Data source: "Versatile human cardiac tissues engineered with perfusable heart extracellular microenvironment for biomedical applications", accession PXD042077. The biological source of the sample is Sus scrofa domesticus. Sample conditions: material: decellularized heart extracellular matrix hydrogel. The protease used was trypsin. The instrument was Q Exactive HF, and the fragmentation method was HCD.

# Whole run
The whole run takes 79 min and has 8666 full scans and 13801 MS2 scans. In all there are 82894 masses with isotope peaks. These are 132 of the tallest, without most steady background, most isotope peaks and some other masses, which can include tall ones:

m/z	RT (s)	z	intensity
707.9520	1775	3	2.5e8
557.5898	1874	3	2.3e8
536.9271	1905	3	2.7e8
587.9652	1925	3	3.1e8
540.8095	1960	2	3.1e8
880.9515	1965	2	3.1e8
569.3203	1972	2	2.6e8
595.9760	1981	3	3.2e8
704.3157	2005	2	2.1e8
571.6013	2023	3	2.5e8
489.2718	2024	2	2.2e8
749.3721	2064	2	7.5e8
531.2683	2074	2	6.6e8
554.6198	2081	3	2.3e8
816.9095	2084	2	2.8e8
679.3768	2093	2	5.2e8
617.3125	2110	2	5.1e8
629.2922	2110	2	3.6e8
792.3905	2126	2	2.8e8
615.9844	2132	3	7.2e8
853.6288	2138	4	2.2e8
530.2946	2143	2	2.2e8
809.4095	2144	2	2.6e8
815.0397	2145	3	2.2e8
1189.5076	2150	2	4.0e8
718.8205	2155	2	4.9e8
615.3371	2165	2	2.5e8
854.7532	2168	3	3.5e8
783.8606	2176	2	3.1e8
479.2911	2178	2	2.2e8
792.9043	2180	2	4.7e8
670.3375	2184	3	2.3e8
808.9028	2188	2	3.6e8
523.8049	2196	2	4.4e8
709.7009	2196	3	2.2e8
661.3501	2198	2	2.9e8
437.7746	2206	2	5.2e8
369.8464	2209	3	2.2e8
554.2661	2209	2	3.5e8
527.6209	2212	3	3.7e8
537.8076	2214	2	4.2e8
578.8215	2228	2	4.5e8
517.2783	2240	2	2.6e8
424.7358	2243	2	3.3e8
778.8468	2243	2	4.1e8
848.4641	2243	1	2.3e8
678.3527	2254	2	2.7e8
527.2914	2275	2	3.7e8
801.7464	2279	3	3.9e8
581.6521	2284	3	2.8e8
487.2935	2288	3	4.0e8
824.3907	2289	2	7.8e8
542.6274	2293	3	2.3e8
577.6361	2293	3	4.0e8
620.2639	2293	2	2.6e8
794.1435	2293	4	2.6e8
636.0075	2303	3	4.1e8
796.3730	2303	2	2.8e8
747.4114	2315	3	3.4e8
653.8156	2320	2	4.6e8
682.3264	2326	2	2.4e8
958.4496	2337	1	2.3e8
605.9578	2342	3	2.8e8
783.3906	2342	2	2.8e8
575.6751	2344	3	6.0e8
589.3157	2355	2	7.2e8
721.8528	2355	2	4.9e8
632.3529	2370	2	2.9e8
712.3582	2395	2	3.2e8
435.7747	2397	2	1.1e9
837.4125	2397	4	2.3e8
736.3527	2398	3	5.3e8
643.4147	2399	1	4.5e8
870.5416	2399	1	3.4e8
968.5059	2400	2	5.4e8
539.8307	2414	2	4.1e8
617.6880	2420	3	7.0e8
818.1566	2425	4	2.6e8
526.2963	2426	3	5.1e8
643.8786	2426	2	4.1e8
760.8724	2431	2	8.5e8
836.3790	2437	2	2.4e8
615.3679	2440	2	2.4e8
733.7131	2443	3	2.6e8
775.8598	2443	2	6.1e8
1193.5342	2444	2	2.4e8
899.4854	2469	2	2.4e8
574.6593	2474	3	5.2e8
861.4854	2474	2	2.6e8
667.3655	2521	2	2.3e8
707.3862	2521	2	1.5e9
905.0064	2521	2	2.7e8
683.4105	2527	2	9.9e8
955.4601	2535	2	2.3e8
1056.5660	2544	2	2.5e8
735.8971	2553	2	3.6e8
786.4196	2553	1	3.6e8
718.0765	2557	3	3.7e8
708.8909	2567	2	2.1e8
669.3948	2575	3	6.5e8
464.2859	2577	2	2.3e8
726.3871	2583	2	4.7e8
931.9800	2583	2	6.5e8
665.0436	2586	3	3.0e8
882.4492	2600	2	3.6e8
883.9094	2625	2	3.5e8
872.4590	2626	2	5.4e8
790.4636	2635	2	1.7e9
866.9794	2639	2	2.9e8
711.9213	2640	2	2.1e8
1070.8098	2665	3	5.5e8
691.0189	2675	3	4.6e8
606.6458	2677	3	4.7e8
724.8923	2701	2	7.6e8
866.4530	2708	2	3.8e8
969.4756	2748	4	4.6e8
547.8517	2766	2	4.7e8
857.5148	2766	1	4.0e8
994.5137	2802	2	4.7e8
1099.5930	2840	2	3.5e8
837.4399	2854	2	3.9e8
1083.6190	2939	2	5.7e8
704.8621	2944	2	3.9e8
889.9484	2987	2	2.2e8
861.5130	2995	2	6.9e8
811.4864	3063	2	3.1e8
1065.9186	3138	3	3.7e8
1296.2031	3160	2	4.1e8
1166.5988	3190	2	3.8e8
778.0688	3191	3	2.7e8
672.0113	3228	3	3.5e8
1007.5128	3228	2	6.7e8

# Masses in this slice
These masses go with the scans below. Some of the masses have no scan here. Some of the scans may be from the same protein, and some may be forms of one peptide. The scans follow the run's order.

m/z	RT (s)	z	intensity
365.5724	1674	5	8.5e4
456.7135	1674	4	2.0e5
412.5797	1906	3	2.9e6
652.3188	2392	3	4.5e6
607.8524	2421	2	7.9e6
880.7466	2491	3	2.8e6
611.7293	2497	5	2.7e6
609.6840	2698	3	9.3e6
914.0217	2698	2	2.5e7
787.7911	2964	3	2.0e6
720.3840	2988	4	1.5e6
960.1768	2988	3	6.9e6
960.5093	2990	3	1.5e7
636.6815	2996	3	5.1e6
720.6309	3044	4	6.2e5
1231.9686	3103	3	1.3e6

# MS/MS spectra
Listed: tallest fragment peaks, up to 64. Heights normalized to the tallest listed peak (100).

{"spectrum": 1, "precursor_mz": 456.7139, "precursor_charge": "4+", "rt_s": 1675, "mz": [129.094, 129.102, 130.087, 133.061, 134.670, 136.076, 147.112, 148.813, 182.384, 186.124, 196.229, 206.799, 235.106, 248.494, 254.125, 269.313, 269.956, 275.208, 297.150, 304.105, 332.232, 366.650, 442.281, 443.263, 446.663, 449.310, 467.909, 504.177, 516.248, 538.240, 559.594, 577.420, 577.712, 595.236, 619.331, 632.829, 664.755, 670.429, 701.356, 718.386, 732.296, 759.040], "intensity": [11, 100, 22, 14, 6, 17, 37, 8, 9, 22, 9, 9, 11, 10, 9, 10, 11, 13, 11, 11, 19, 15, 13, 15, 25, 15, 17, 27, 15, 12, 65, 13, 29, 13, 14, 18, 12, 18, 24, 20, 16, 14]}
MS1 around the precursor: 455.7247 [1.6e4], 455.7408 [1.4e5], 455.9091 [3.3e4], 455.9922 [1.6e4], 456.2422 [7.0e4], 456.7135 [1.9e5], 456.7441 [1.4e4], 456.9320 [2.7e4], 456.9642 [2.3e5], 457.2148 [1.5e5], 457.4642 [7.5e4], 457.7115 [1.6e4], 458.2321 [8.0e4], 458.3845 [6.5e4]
Assignments:
* 129.102 = y1-H2O
* 130.087 = y1-NH3
* 136.076 = Imm-Y
* 147.112 = y1
* 235.106 = a2
* 275.208 = y2
* 332.232 = y3
* 442.281 = y4-H2O
* 443.263 = y4-NH3
* 467.909 = y11^3+
* 559.594 = y13^3+
* 577.712 = b8^2+
* 632.829 = y10^2+
* 670.429 = y6
* 701.356 = y11^2+
Putative IDs: {"FDC[+57.0215]HYC[+57.0215]RDPLQGKK": 0.99}

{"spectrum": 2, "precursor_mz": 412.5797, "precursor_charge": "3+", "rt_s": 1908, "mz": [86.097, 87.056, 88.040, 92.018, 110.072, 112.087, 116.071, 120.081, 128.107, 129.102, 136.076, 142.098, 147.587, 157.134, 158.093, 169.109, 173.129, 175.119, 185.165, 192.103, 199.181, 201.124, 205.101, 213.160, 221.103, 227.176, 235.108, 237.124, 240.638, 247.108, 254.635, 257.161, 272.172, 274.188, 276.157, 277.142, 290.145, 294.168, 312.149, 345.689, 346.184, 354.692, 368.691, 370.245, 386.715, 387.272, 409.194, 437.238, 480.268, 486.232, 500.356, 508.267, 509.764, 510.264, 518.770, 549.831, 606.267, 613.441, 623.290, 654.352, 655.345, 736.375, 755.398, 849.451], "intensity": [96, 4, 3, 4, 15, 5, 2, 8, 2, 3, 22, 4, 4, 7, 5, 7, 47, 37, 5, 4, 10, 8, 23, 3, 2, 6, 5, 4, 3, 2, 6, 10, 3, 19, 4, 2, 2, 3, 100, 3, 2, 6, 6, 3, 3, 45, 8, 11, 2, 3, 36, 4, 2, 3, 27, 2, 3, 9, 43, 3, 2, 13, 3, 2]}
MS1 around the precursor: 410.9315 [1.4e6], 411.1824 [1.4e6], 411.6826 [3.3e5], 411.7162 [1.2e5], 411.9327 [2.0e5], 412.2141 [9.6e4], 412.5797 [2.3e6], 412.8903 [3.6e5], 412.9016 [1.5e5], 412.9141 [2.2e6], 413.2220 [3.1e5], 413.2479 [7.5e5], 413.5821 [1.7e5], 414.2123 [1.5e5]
Assignments:
* 86.097 = Imm-L/I
* 88.040 = Imm-D
* 110.072 = Imm-H
* 112.087 = Imm-R-NH3
* 147.587 = b2^2+
* 158.093 = y1-NH3
* 175.119 = y1
* 185.165 = int. IV-CO
* 199.181 = int. IL-CO
* 205.101 = b3^2+
* 213.160 = int. IV
* 227.176 = int. IL
* 254.635 = b4^2+
* 257.161 = y2-NH3
* 274.188 = y2
* 276.157 = b2-H2O
* 277.142 = b2-NH3
* 294.168 = b2
* 312.149 = b5^2+
* 368.691 = b6^2+
* 370.245 = y3-NH3
* 387.272 = y3
* 409.194 = b3
* 480.268 = a4
* 486.232 = int. RDVD
* 500.356 = y4
* 508.267 = b4
* 549.831 = y9^2+
* 606.267 = b5-NH3
* 613.441 = y5
* 623.290 = b5
* 736.375 = b6
* 849.451 = b7
Putative IDs: {"HRDVDILIVR": 0.99}

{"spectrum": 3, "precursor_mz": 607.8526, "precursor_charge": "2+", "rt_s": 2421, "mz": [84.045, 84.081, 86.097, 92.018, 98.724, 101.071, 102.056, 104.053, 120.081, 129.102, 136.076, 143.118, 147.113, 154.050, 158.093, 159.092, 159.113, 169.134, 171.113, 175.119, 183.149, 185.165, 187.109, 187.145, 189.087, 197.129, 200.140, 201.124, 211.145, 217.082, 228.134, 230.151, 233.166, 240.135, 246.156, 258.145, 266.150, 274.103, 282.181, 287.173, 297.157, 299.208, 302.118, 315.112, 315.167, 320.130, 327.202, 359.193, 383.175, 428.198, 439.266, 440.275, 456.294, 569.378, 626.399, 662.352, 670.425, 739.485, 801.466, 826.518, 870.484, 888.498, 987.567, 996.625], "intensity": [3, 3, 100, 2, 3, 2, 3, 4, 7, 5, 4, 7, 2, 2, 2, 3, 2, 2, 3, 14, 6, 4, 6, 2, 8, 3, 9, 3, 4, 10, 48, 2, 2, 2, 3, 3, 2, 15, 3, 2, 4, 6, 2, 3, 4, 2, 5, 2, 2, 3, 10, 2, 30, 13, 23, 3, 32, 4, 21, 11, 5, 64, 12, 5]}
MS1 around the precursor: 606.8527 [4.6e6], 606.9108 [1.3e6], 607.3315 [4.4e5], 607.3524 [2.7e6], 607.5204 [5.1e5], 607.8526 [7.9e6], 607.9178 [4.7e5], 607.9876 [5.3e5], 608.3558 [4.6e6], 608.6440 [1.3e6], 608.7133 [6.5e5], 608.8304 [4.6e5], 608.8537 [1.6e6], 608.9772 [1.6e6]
Assignments:
* 86.097 = Imm-L/I
* 104.053 = Imm-M
* 143.118 = int. GI-CO
* 158.093 = y1-NH3
* 159.113 = int. VS-CO
* 171.113 = int. GI
* 175.119 = y1
* 183.149 = int. LP-CO
* 187.109 = int. VS
* 200.140 = a3
* 211.145 = int. LP
* 228.134 = b3
* 246.156 = y2
* 282.181 = int. PIA
* 299.208 = a4
* 302.118 = int. SMT-H2O
* 320.130 = int. SMT
* 327.202 = b4
* 439.266 = y4-NH3
* 456.294 = y4
* 569.378 = y5
* 670.425 = y6
* 801.466 = y7
* 870.484 = y8-H2O
* 888.498 = y8
* 987.567 = y9
Putative IDs: {"GGIVSMTLPIAR": 0.99}

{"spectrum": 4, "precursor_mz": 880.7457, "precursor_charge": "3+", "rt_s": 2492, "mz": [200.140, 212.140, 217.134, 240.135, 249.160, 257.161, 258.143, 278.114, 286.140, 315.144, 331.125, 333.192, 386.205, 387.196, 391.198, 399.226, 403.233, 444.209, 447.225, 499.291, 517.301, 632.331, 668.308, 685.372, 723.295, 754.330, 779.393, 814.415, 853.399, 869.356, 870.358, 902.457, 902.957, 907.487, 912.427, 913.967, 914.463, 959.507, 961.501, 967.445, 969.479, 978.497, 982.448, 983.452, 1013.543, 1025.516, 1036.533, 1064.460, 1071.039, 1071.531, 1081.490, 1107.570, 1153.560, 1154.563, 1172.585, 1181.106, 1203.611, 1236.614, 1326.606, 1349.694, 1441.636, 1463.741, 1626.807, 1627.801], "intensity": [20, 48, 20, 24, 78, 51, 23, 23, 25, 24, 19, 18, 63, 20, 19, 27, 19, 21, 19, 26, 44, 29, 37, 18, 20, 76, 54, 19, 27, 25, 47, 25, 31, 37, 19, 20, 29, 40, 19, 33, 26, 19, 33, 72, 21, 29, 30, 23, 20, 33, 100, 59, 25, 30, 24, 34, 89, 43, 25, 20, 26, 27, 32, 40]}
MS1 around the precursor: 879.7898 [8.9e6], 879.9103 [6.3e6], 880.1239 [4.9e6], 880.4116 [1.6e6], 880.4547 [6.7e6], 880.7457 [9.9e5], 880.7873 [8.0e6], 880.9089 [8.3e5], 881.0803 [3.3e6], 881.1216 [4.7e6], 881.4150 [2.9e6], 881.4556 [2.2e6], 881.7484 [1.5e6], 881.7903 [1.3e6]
Assignments:
* 333.192 = b2
* 668.308 = b5
* 754.330 = y6
* 853.399 = y7
* 912.427 = b7
* 967.445 = y8
* 1025.516 = b8
* 1064.460 = y9-NH3
* 1081.490 = y9
* 1154.563 = b9-H2O
* 1172.585 = b9
Putative IDs: {"[+57.0215]-KFSTM[+15.9949]PFLFC[+57.0215]NINNVC[+57.0215]NFASR": 0.20, "K[+57.0215]FSTM[+15.9949]PFLFC[+57.0215]NINNVC[+57.0215]NFASR": 0.10, "another sequence or form": 0.70}

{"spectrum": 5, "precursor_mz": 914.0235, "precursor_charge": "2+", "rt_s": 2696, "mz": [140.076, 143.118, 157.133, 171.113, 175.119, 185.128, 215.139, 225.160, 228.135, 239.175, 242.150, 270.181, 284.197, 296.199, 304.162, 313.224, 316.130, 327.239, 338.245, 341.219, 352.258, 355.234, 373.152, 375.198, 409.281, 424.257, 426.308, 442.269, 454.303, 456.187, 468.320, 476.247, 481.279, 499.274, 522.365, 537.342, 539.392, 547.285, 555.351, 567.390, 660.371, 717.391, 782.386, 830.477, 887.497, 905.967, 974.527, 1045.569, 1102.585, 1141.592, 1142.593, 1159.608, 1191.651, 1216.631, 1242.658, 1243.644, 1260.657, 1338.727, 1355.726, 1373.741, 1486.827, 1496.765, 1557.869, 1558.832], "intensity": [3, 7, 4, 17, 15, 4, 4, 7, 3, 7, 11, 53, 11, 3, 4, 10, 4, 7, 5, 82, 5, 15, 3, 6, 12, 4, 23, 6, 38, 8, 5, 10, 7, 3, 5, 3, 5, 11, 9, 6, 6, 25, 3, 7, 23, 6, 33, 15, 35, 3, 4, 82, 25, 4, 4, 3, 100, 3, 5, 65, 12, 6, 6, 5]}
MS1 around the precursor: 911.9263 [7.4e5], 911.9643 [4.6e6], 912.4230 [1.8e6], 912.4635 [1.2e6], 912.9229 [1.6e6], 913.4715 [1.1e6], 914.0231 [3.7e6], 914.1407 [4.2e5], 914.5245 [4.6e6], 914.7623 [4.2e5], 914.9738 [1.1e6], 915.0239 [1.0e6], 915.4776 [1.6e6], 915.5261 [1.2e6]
Assignments:
* 143.118 = a2
* 157.133 = int. AI-CO
* 171.113 = b2
* 175.119 = y1
* 185.128 = int. AI
* 215.139 = int. IT
* 228.135 = int. GLG
* 242.150 = int. GLA
* 270.181 = b3
* 284.197 = int. LVA
* 304.162 = y2
* 313.224 = a4
* 341.219 = b4
* 355.234 = int. LGLA
* 375.198 = y3
* 426.308 = a5
* 454.303 = b5
* 476.247 = y4
* 539.392 = a6
* 547.285 = y5
* 567.390 = b6
* 660.371 = y6
* 717.391 = y7
* 830.477 = y8
* 887.497 = y9
* 974.527 = y10
* 1045.569 = y11
* 1102.585 = y12
* 1141.592 = y13-H2O
* 1142.593 = y13-NH3
* 1159.608 = y13
* 1260.657 = y14
* 1355.726 = y15-H2O
* 1373.741 = y15
* 1486.827 = y16
* 1557.869 = y17
Putative IDs: {"GLVAIITGGASGLGLATAER": 0.99}

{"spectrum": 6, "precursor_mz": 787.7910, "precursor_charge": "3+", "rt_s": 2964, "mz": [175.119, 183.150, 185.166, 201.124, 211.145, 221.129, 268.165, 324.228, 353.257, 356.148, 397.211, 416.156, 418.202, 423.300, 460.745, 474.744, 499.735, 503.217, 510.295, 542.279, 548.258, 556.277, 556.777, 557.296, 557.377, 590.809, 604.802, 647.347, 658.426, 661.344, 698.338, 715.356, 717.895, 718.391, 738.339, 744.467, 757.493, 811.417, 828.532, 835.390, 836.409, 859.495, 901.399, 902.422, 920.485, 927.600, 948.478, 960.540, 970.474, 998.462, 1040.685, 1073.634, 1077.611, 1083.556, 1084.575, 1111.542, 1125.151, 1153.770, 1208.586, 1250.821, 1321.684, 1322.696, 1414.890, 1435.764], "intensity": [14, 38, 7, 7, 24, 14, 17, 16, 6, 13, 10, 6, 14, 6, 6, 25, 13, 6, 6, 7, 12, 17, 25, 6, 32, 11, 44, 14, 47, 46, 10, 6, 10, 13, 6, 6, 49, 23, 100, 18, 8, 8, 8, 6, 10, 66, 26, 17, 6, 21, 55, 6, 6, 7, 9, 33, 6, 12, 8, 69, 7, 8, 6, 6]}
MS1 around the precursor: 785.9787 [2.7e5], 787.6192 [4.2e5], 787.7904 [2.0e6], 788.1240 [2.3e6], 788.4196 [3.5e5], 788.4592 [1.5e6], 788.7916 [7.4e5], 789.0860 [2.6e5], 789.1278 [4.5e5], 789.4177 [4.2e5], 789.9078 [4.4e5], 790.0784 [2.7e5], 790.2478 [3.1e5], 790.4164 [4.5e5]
Assignments:
* 175.119 = y1
* 183.150 = a2
* 201.124 = int. VT
* 211.145 = b2
* 268.165 = b3
* 324.228 = int. PIL
* 397.211 = int. PGLE
* 416.156 = int. DHY
* 423.300 = int. PILV
* 474.744 = b9^2+
* 510.295 = b5
* 556.277 = b10^2+
* 557.377 = y5
* 604.802 = b11^2+
* 658.426 = y6
* 661.344 = b12^2+
* 757.493 = y7
* 811.417 = b8
* 828.532 = y8
* 920.485 = a9
* 927.600 = y9
* 948.478 = b9
* 1040.685 = y10
* 1083.556 = a10
* 1111.542 = b10
* 1153.770 = y11
* 1208.586 = b11
* 1250.821 = y12
* 1321.684 = b12
* 1322.696 = b12 isotope
Putative IDs: {"LPGLESVDHYPILVAVTGILVR": 0.99}

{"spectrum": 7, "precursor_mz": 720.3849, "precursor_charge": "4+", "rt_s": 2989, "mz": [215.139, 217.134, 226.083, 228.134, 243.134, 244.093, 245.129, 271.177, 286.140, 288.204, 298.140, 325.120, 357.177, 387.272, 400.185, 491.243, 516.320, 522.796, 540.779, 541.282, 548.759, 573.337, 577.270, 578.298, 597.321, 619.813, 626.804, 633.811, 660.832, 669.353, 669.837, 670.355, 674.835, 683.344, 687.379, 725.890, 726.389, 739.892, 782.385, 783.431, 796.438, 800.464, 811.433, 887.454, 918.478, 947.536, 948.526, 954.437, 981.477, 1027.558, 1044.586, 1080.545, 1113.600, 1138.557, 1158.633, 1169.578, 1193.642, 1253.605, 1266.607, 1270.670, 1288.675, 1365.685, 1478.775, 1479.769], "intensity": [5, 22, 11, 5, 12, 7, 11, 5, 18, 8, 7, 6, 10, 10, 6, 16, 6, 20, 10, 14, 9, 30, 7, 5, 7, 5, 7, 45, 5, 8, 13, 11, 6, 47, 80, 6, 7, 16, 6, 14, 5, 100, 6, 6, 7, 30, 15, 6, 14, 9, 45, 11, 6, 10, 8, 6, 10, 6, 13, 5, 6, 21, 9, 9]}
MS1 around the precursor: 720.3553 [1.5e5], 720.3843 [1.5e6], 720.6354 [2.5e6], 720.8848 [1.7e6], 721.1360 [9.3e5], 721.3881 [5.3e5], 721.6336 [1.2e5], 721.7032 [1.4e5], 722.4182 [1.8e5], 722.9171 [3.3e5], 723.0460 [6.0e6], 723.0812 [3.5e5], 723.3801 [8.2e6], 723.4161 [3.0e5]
Assignments:
* 215.139 = int. IE-CO
* 217.134 = int. PF-CO
* 226.083 = int. EN-H2O
* 228.134 = int. QV
* 243.134 = int. IE
* 244.093 = int. EN
* 245.129 = int. PF
* 271.177 = y2-NH3
* 286.140 = b3
* 288.204 = y2
* 298.140 = int. PAE
* 357.177 = int. IEN
* 387.272 = y3
* 400.185 = int. NGEV
* 516.320 = y4
* 522.796 = y9^2+
* 573.337 = y5
* 633.811 = b12^2+
* 670.355 = y6-NH3
* 674.835 = b13-NH3^2+
* 683.344 = b13^2+
* 687.379 = y6
* 739.892 = b14^2+
* 783.431 = y7-NH3
* 796.438 = b15^2+
* 800.464 = y7
* 947.536 = y8
* 954.437 = b9
* 1027.558 = y9-NH3
* 1044.586 = y9
* 1138.557 = b11
* 1158.633 = y10
* 1266.607 = b12
* 1288.675 = y23-NH3^2+
* 1365.685 = b13
* 1478.775 = b14
* 1479.769 = b14 isotope
Putative IDs: {"LGDPAEYAHLAQVIIENPFLNGEVIR": 0.99}

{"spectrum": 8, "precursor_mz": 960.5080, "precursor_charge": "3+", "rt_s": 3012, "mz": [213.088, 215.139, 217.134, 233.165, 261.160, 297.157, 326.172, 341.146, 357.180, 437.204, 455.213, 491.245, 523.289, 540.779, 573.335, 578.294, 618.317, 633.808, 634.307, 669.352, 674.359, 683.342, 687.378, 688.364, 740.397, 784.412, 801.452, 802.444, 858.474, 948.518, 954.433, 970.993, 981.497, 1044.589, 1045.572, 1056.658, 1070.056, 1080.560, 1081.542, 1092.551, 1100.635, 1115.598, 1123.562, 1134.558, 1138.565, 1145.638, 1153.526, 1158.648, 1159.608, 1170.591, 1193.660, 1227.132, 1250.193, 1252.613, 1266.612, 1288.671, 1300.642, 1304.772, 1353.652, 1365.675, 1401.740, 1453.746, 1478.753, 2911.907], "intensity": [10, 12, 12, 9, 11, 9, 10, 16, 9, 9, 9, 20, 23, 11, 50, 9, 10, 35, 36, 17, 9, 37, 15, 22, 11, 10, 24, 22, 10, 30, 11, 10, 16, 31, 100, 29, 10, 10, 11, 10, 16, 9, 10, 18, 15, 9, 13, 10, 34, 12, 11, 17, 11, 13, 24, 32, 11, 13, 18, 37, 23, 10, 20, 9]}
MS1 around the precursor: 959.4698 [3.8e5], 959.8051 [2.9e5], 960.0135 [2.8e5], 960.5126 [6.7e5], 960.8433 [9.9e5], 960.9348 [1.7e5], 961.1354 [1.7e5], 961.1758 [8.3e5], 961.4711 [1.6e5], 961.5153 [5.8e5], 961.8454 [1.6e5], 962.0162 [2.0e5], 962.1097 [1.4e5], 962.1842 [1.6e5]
Relative to scan 7, the neutral mass is about 0.99 Da heavier. Shared peaks include scan 7's b9, b11, b12, b12^2+, b13, b13^2+, b14 and y5. Moved by the same mass, divided by the ion's charge: that scan's y6 to 688.364, y7 to 801.452, y8 to 948.518, y9 to 1045.572, y9^2+ to 523.289.
Assignments:
* 213.088 = int. DP
* 233.165 = int. FL-CO
* 261.160 = int. FL
* 341.146 = int. ENP
* 357.180 = int. IEN
* 523.289 = y9^2+
* 573.335 = y5
* 633.808 = b12^2+
* 634.307 = b12^2+ isotope
* 683.342 = b13^2+
* 688.364 = y6
* 784.412 = y7-NH3
* 801.452 = y7
* 948.518 = y8
* 954.433 = b9
* 1045.572 = y9
* 1138.565 = b11
* 1159.608 = y10
* 1266.612 = b12
* 1288.671 = y11
* 1365.675 = b13
* 1401.740 = y12
* 1478.753 = b14
Putative IDs: {"LGDPAEYAHLAQVIIENPFLN[+0.9840]GEVIR": 0.90}

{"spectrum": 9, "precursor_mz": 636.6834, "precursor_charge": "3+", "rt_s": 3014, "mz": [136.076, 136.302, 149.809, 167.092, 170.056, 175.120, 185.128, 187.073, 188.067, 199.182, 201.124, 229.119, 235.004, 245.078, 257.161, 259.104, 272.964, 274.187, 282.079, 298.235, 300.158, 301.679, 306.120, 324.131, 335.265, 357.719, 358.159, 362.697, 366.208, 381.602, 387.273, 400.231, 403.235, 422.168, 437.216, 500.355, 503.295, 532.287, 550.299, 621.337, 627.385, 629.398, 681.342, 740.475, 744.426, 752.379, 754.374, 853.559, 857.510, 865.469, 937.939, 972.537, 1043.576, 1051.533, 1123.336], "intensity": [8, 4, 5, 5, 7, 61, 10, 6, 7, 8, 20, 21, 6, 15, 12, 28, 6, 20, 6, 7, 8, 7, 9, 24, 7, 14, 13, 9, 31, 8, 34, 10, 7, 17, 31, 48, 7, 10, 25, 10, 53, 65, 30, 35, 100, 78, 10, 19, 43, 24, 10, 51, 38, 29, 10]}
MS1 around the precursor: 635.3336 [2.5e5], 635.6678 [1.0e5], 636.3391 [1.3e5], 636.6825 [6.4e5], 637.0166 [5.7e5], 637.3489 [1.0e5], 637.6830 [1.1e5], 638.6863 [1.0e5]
Assignments: none
Putative IDs: unassigned

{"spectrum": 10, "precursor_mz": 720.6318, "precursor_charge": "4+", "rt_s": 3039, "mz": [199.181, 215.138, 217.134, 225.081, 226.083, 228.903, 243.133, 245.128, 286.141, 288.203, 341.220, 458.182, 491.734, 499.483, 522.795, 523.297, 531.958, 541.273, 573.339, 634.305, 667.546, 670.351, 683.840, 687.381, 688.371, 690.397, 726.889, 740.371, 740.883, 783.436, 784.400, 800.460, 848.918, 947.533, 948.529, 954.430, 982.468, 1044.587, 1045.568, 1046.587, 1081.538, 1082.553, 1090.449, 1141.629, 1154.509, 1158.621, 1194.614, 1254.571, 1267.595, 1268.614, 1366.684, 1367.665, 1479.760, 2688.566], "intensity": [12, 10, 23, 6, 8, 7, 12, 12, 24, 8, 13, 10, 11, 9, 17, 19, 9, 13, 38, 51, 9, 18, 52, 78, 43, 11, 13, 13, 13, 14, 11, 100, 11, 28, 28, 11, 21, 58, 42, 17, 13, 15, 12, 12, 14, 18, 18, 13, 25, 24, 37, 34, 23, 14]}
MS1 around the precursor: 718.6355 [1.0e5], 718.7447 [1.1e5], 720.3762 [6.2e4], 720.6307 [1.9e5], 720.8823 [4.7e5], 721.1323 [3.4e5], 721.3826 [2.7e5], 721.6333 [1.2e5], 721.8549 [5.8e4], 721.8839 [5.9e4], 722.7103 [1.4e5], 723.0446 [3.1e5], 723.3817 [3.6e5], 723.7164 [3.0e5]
Compared with scan 7, this peptide measures about 0.99 Da heavier. Recurring here: scan 7's y2, y5, y6, y7, y8, y9, y9^2+ and y10. Shifted by that mass, divided by the ion's charge: scan 7's b12 to 1267.595, b12^2+ to 634.305, b13 to 1366.684, b13^2+ to 683.840, b14 to 1479.760.
Assignments:
* 215.138 = int. IE-CO
* 217.134 = int. PF-CO
* 243.133 = int. IE
* 245.128 = int. PF
* 286.141 = b3
* 288.203 = y2
* 522.795 = y9^2+
* 523.297 = y9^2+ isotope
* 573.339 = y5
* 634.305 = b12^2+
* 670.351 = y6-NH3
* 683.840 = b13^2+
* 687.381 = y6
* 688.371 = y18^3+
* 740.371 = b14^2+
* 783.436 = y7-NH3
* 800.460 = y7
* 947.533 = y8
* 948.529 = y8 isotope
* 954.430 = b9
* 1044.587 = y9
* 1158.621 = y10
* 1267.595 = b12
* 1366.684 = b13
* 1479.760 = b14
Putative IDs: {"LGDPAEYAHLAQ[+0.9840]VIIENPFLNGEVIR": 0.95}

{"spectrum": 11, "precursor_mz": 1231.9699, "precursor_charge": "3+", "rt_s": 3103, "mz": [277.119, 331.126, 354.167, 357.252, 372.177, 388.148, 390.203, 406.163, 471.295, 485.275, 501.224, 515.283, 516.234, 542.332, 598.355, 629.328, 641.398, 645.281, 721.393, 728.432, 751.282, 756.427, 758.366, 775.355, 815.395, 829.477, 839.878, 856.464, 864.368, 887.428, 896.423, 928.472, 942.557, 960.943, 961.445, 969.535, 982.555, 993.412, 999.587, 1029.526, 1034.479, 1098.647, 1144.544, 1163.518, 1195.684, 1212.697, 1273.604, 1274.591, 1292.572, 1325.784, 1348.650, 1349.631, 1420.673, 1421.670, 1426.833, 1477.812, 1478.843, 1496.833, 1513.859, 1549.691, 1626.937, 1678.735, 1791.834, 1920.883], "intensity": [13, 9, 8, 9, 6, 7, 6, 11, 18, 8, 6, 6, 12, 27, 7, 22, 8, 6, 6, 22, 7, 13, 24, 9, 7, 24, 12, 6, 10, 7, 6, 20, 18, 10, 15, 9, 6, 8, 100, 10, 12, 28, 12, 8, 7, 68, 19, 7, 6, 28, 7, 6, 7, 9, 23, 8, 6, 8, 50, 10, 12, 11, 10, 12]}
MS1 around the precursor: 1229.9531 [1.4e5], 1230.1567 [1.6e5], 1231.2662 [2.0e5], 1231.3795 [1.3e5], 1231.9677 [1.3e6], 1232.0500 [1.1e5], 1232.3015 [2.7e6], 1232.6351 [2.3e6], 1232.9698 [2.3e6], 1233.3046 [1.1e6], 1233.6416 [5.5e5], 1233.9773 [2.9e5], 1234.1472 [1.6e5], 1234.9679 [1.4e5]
Assignments:
* 277.119 = int. EF
* 331.126 = b3
* 354.167 = int. EEL-H2O
* 357.252 = y3
* 372.177 = int. EEL
* 388.148 = b4
* 390.203 = int. LEF
* 406.163 = int. EFE
* 471.295 = y4
* 501.224 = int. EELE
* 516.234 = b5
* 542.332 = y5
* 629.328 = b6
* 641.398 = y6
* 728.432 = y7
* 758.366 = b7
* 775.355 = b14^2+
* 815.395 = b8
* 829.477 = y8
* 839.878 = b15^2+
* 887.428 = b16-H2O^2+
* 896.423 = b16^2+
* 928.472 = b9
* 942.557 = y9
* 960.943 = b17^2+
* 961.445 = b17^2+ isotope
* 982.555 = y10-NH3
* 999.587 = y10
* 1029.526 = b10
* 1034.479 = b18^2+
* 1098.647 = y11
* 1144.544 = b11
* 1195.684 = y12-NH3
* 1212.697 = y12
* 1273.604 = b12
* 1325.784 = y13
* 1420.673 = b13
* 1421.670 = b13 isotope
* 1426.833 = y14
* 1496.833 = y15-NH3
* 1513.859 = y15
* 1549.691 = b14
* 1626.937 = y16
* 1678.735 = b15
* 1791.834 = b16
* 1920.883 = b17
Putative IDs: {"SNEGKIEGLTDEFEELEFLSTINVGLTSVANLPK": 0.99}

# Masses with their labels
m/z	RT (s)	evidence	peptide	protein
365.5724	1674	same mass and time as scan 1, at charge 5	FDC[+57.0215]HYC[+57.0215]RDPLQGKK	FHL1
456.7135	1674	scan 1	FDC[+57.0215]HYC[+57.0215]RDPLQGKK	FHL1
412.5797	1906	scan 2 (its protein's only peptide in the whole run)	HRDVDILIVR	Isocitric dehydrogenase subunit gamma (A0A8D0V275) (rests on one peptide)
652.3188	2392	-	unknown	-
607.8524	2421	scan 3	GGIVSMTLPIAR	HSD17B10
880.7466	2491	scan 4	[+57.0215]-KFSTM[+15.9949]PFLFC[+57.0215]NINNVC[+57.0215]NFASR (only a guess)	COL4A1, if the peptide is right
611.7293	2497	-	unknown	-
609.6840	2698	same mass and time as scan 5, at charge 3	GLVAIITGGASGLGLATAER	HSD17B10
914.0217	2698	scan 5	GLVAIITGGASGLGLATAER	HSD17B10
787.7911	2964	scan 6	LPGLESVDHYPILVAVTGILVR	RNF123
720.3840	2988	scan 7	LGDPAEYAHLAQVIIENPFLNGEVIR	HSD17B10
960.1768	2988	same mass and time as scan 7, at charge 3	LGDPAEYAHLAQVIIENPFLNGEVIR	HSD17B10
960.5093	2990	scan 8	LGDPAEYAHLAQVIIENPFLN[+0.9840]GEVIR	HSD17B10
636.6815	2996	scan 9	unknown	-
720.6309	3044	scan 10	LGDPAEYAHLAQ[+0.9840]VIIENPFLNGEVIR	HSD17B10
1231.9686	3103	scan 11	SNEGKIEGLTDEFEELEFLSTINVGLTSVANLPK	Acidic leucine-rich nuclear phosphoprotein 32 family member (A0A8D1T3A8)

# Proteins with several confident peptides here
- Scans 3, 5, 7, 8 and 10: 3 peptides of 3-hydroxyacyl-CoA dehydrogenase type-2 (HSD17B10, A0A8D1WB63). These scans cover residues 42-61, 205-216 and 259-284 of its 293 residues.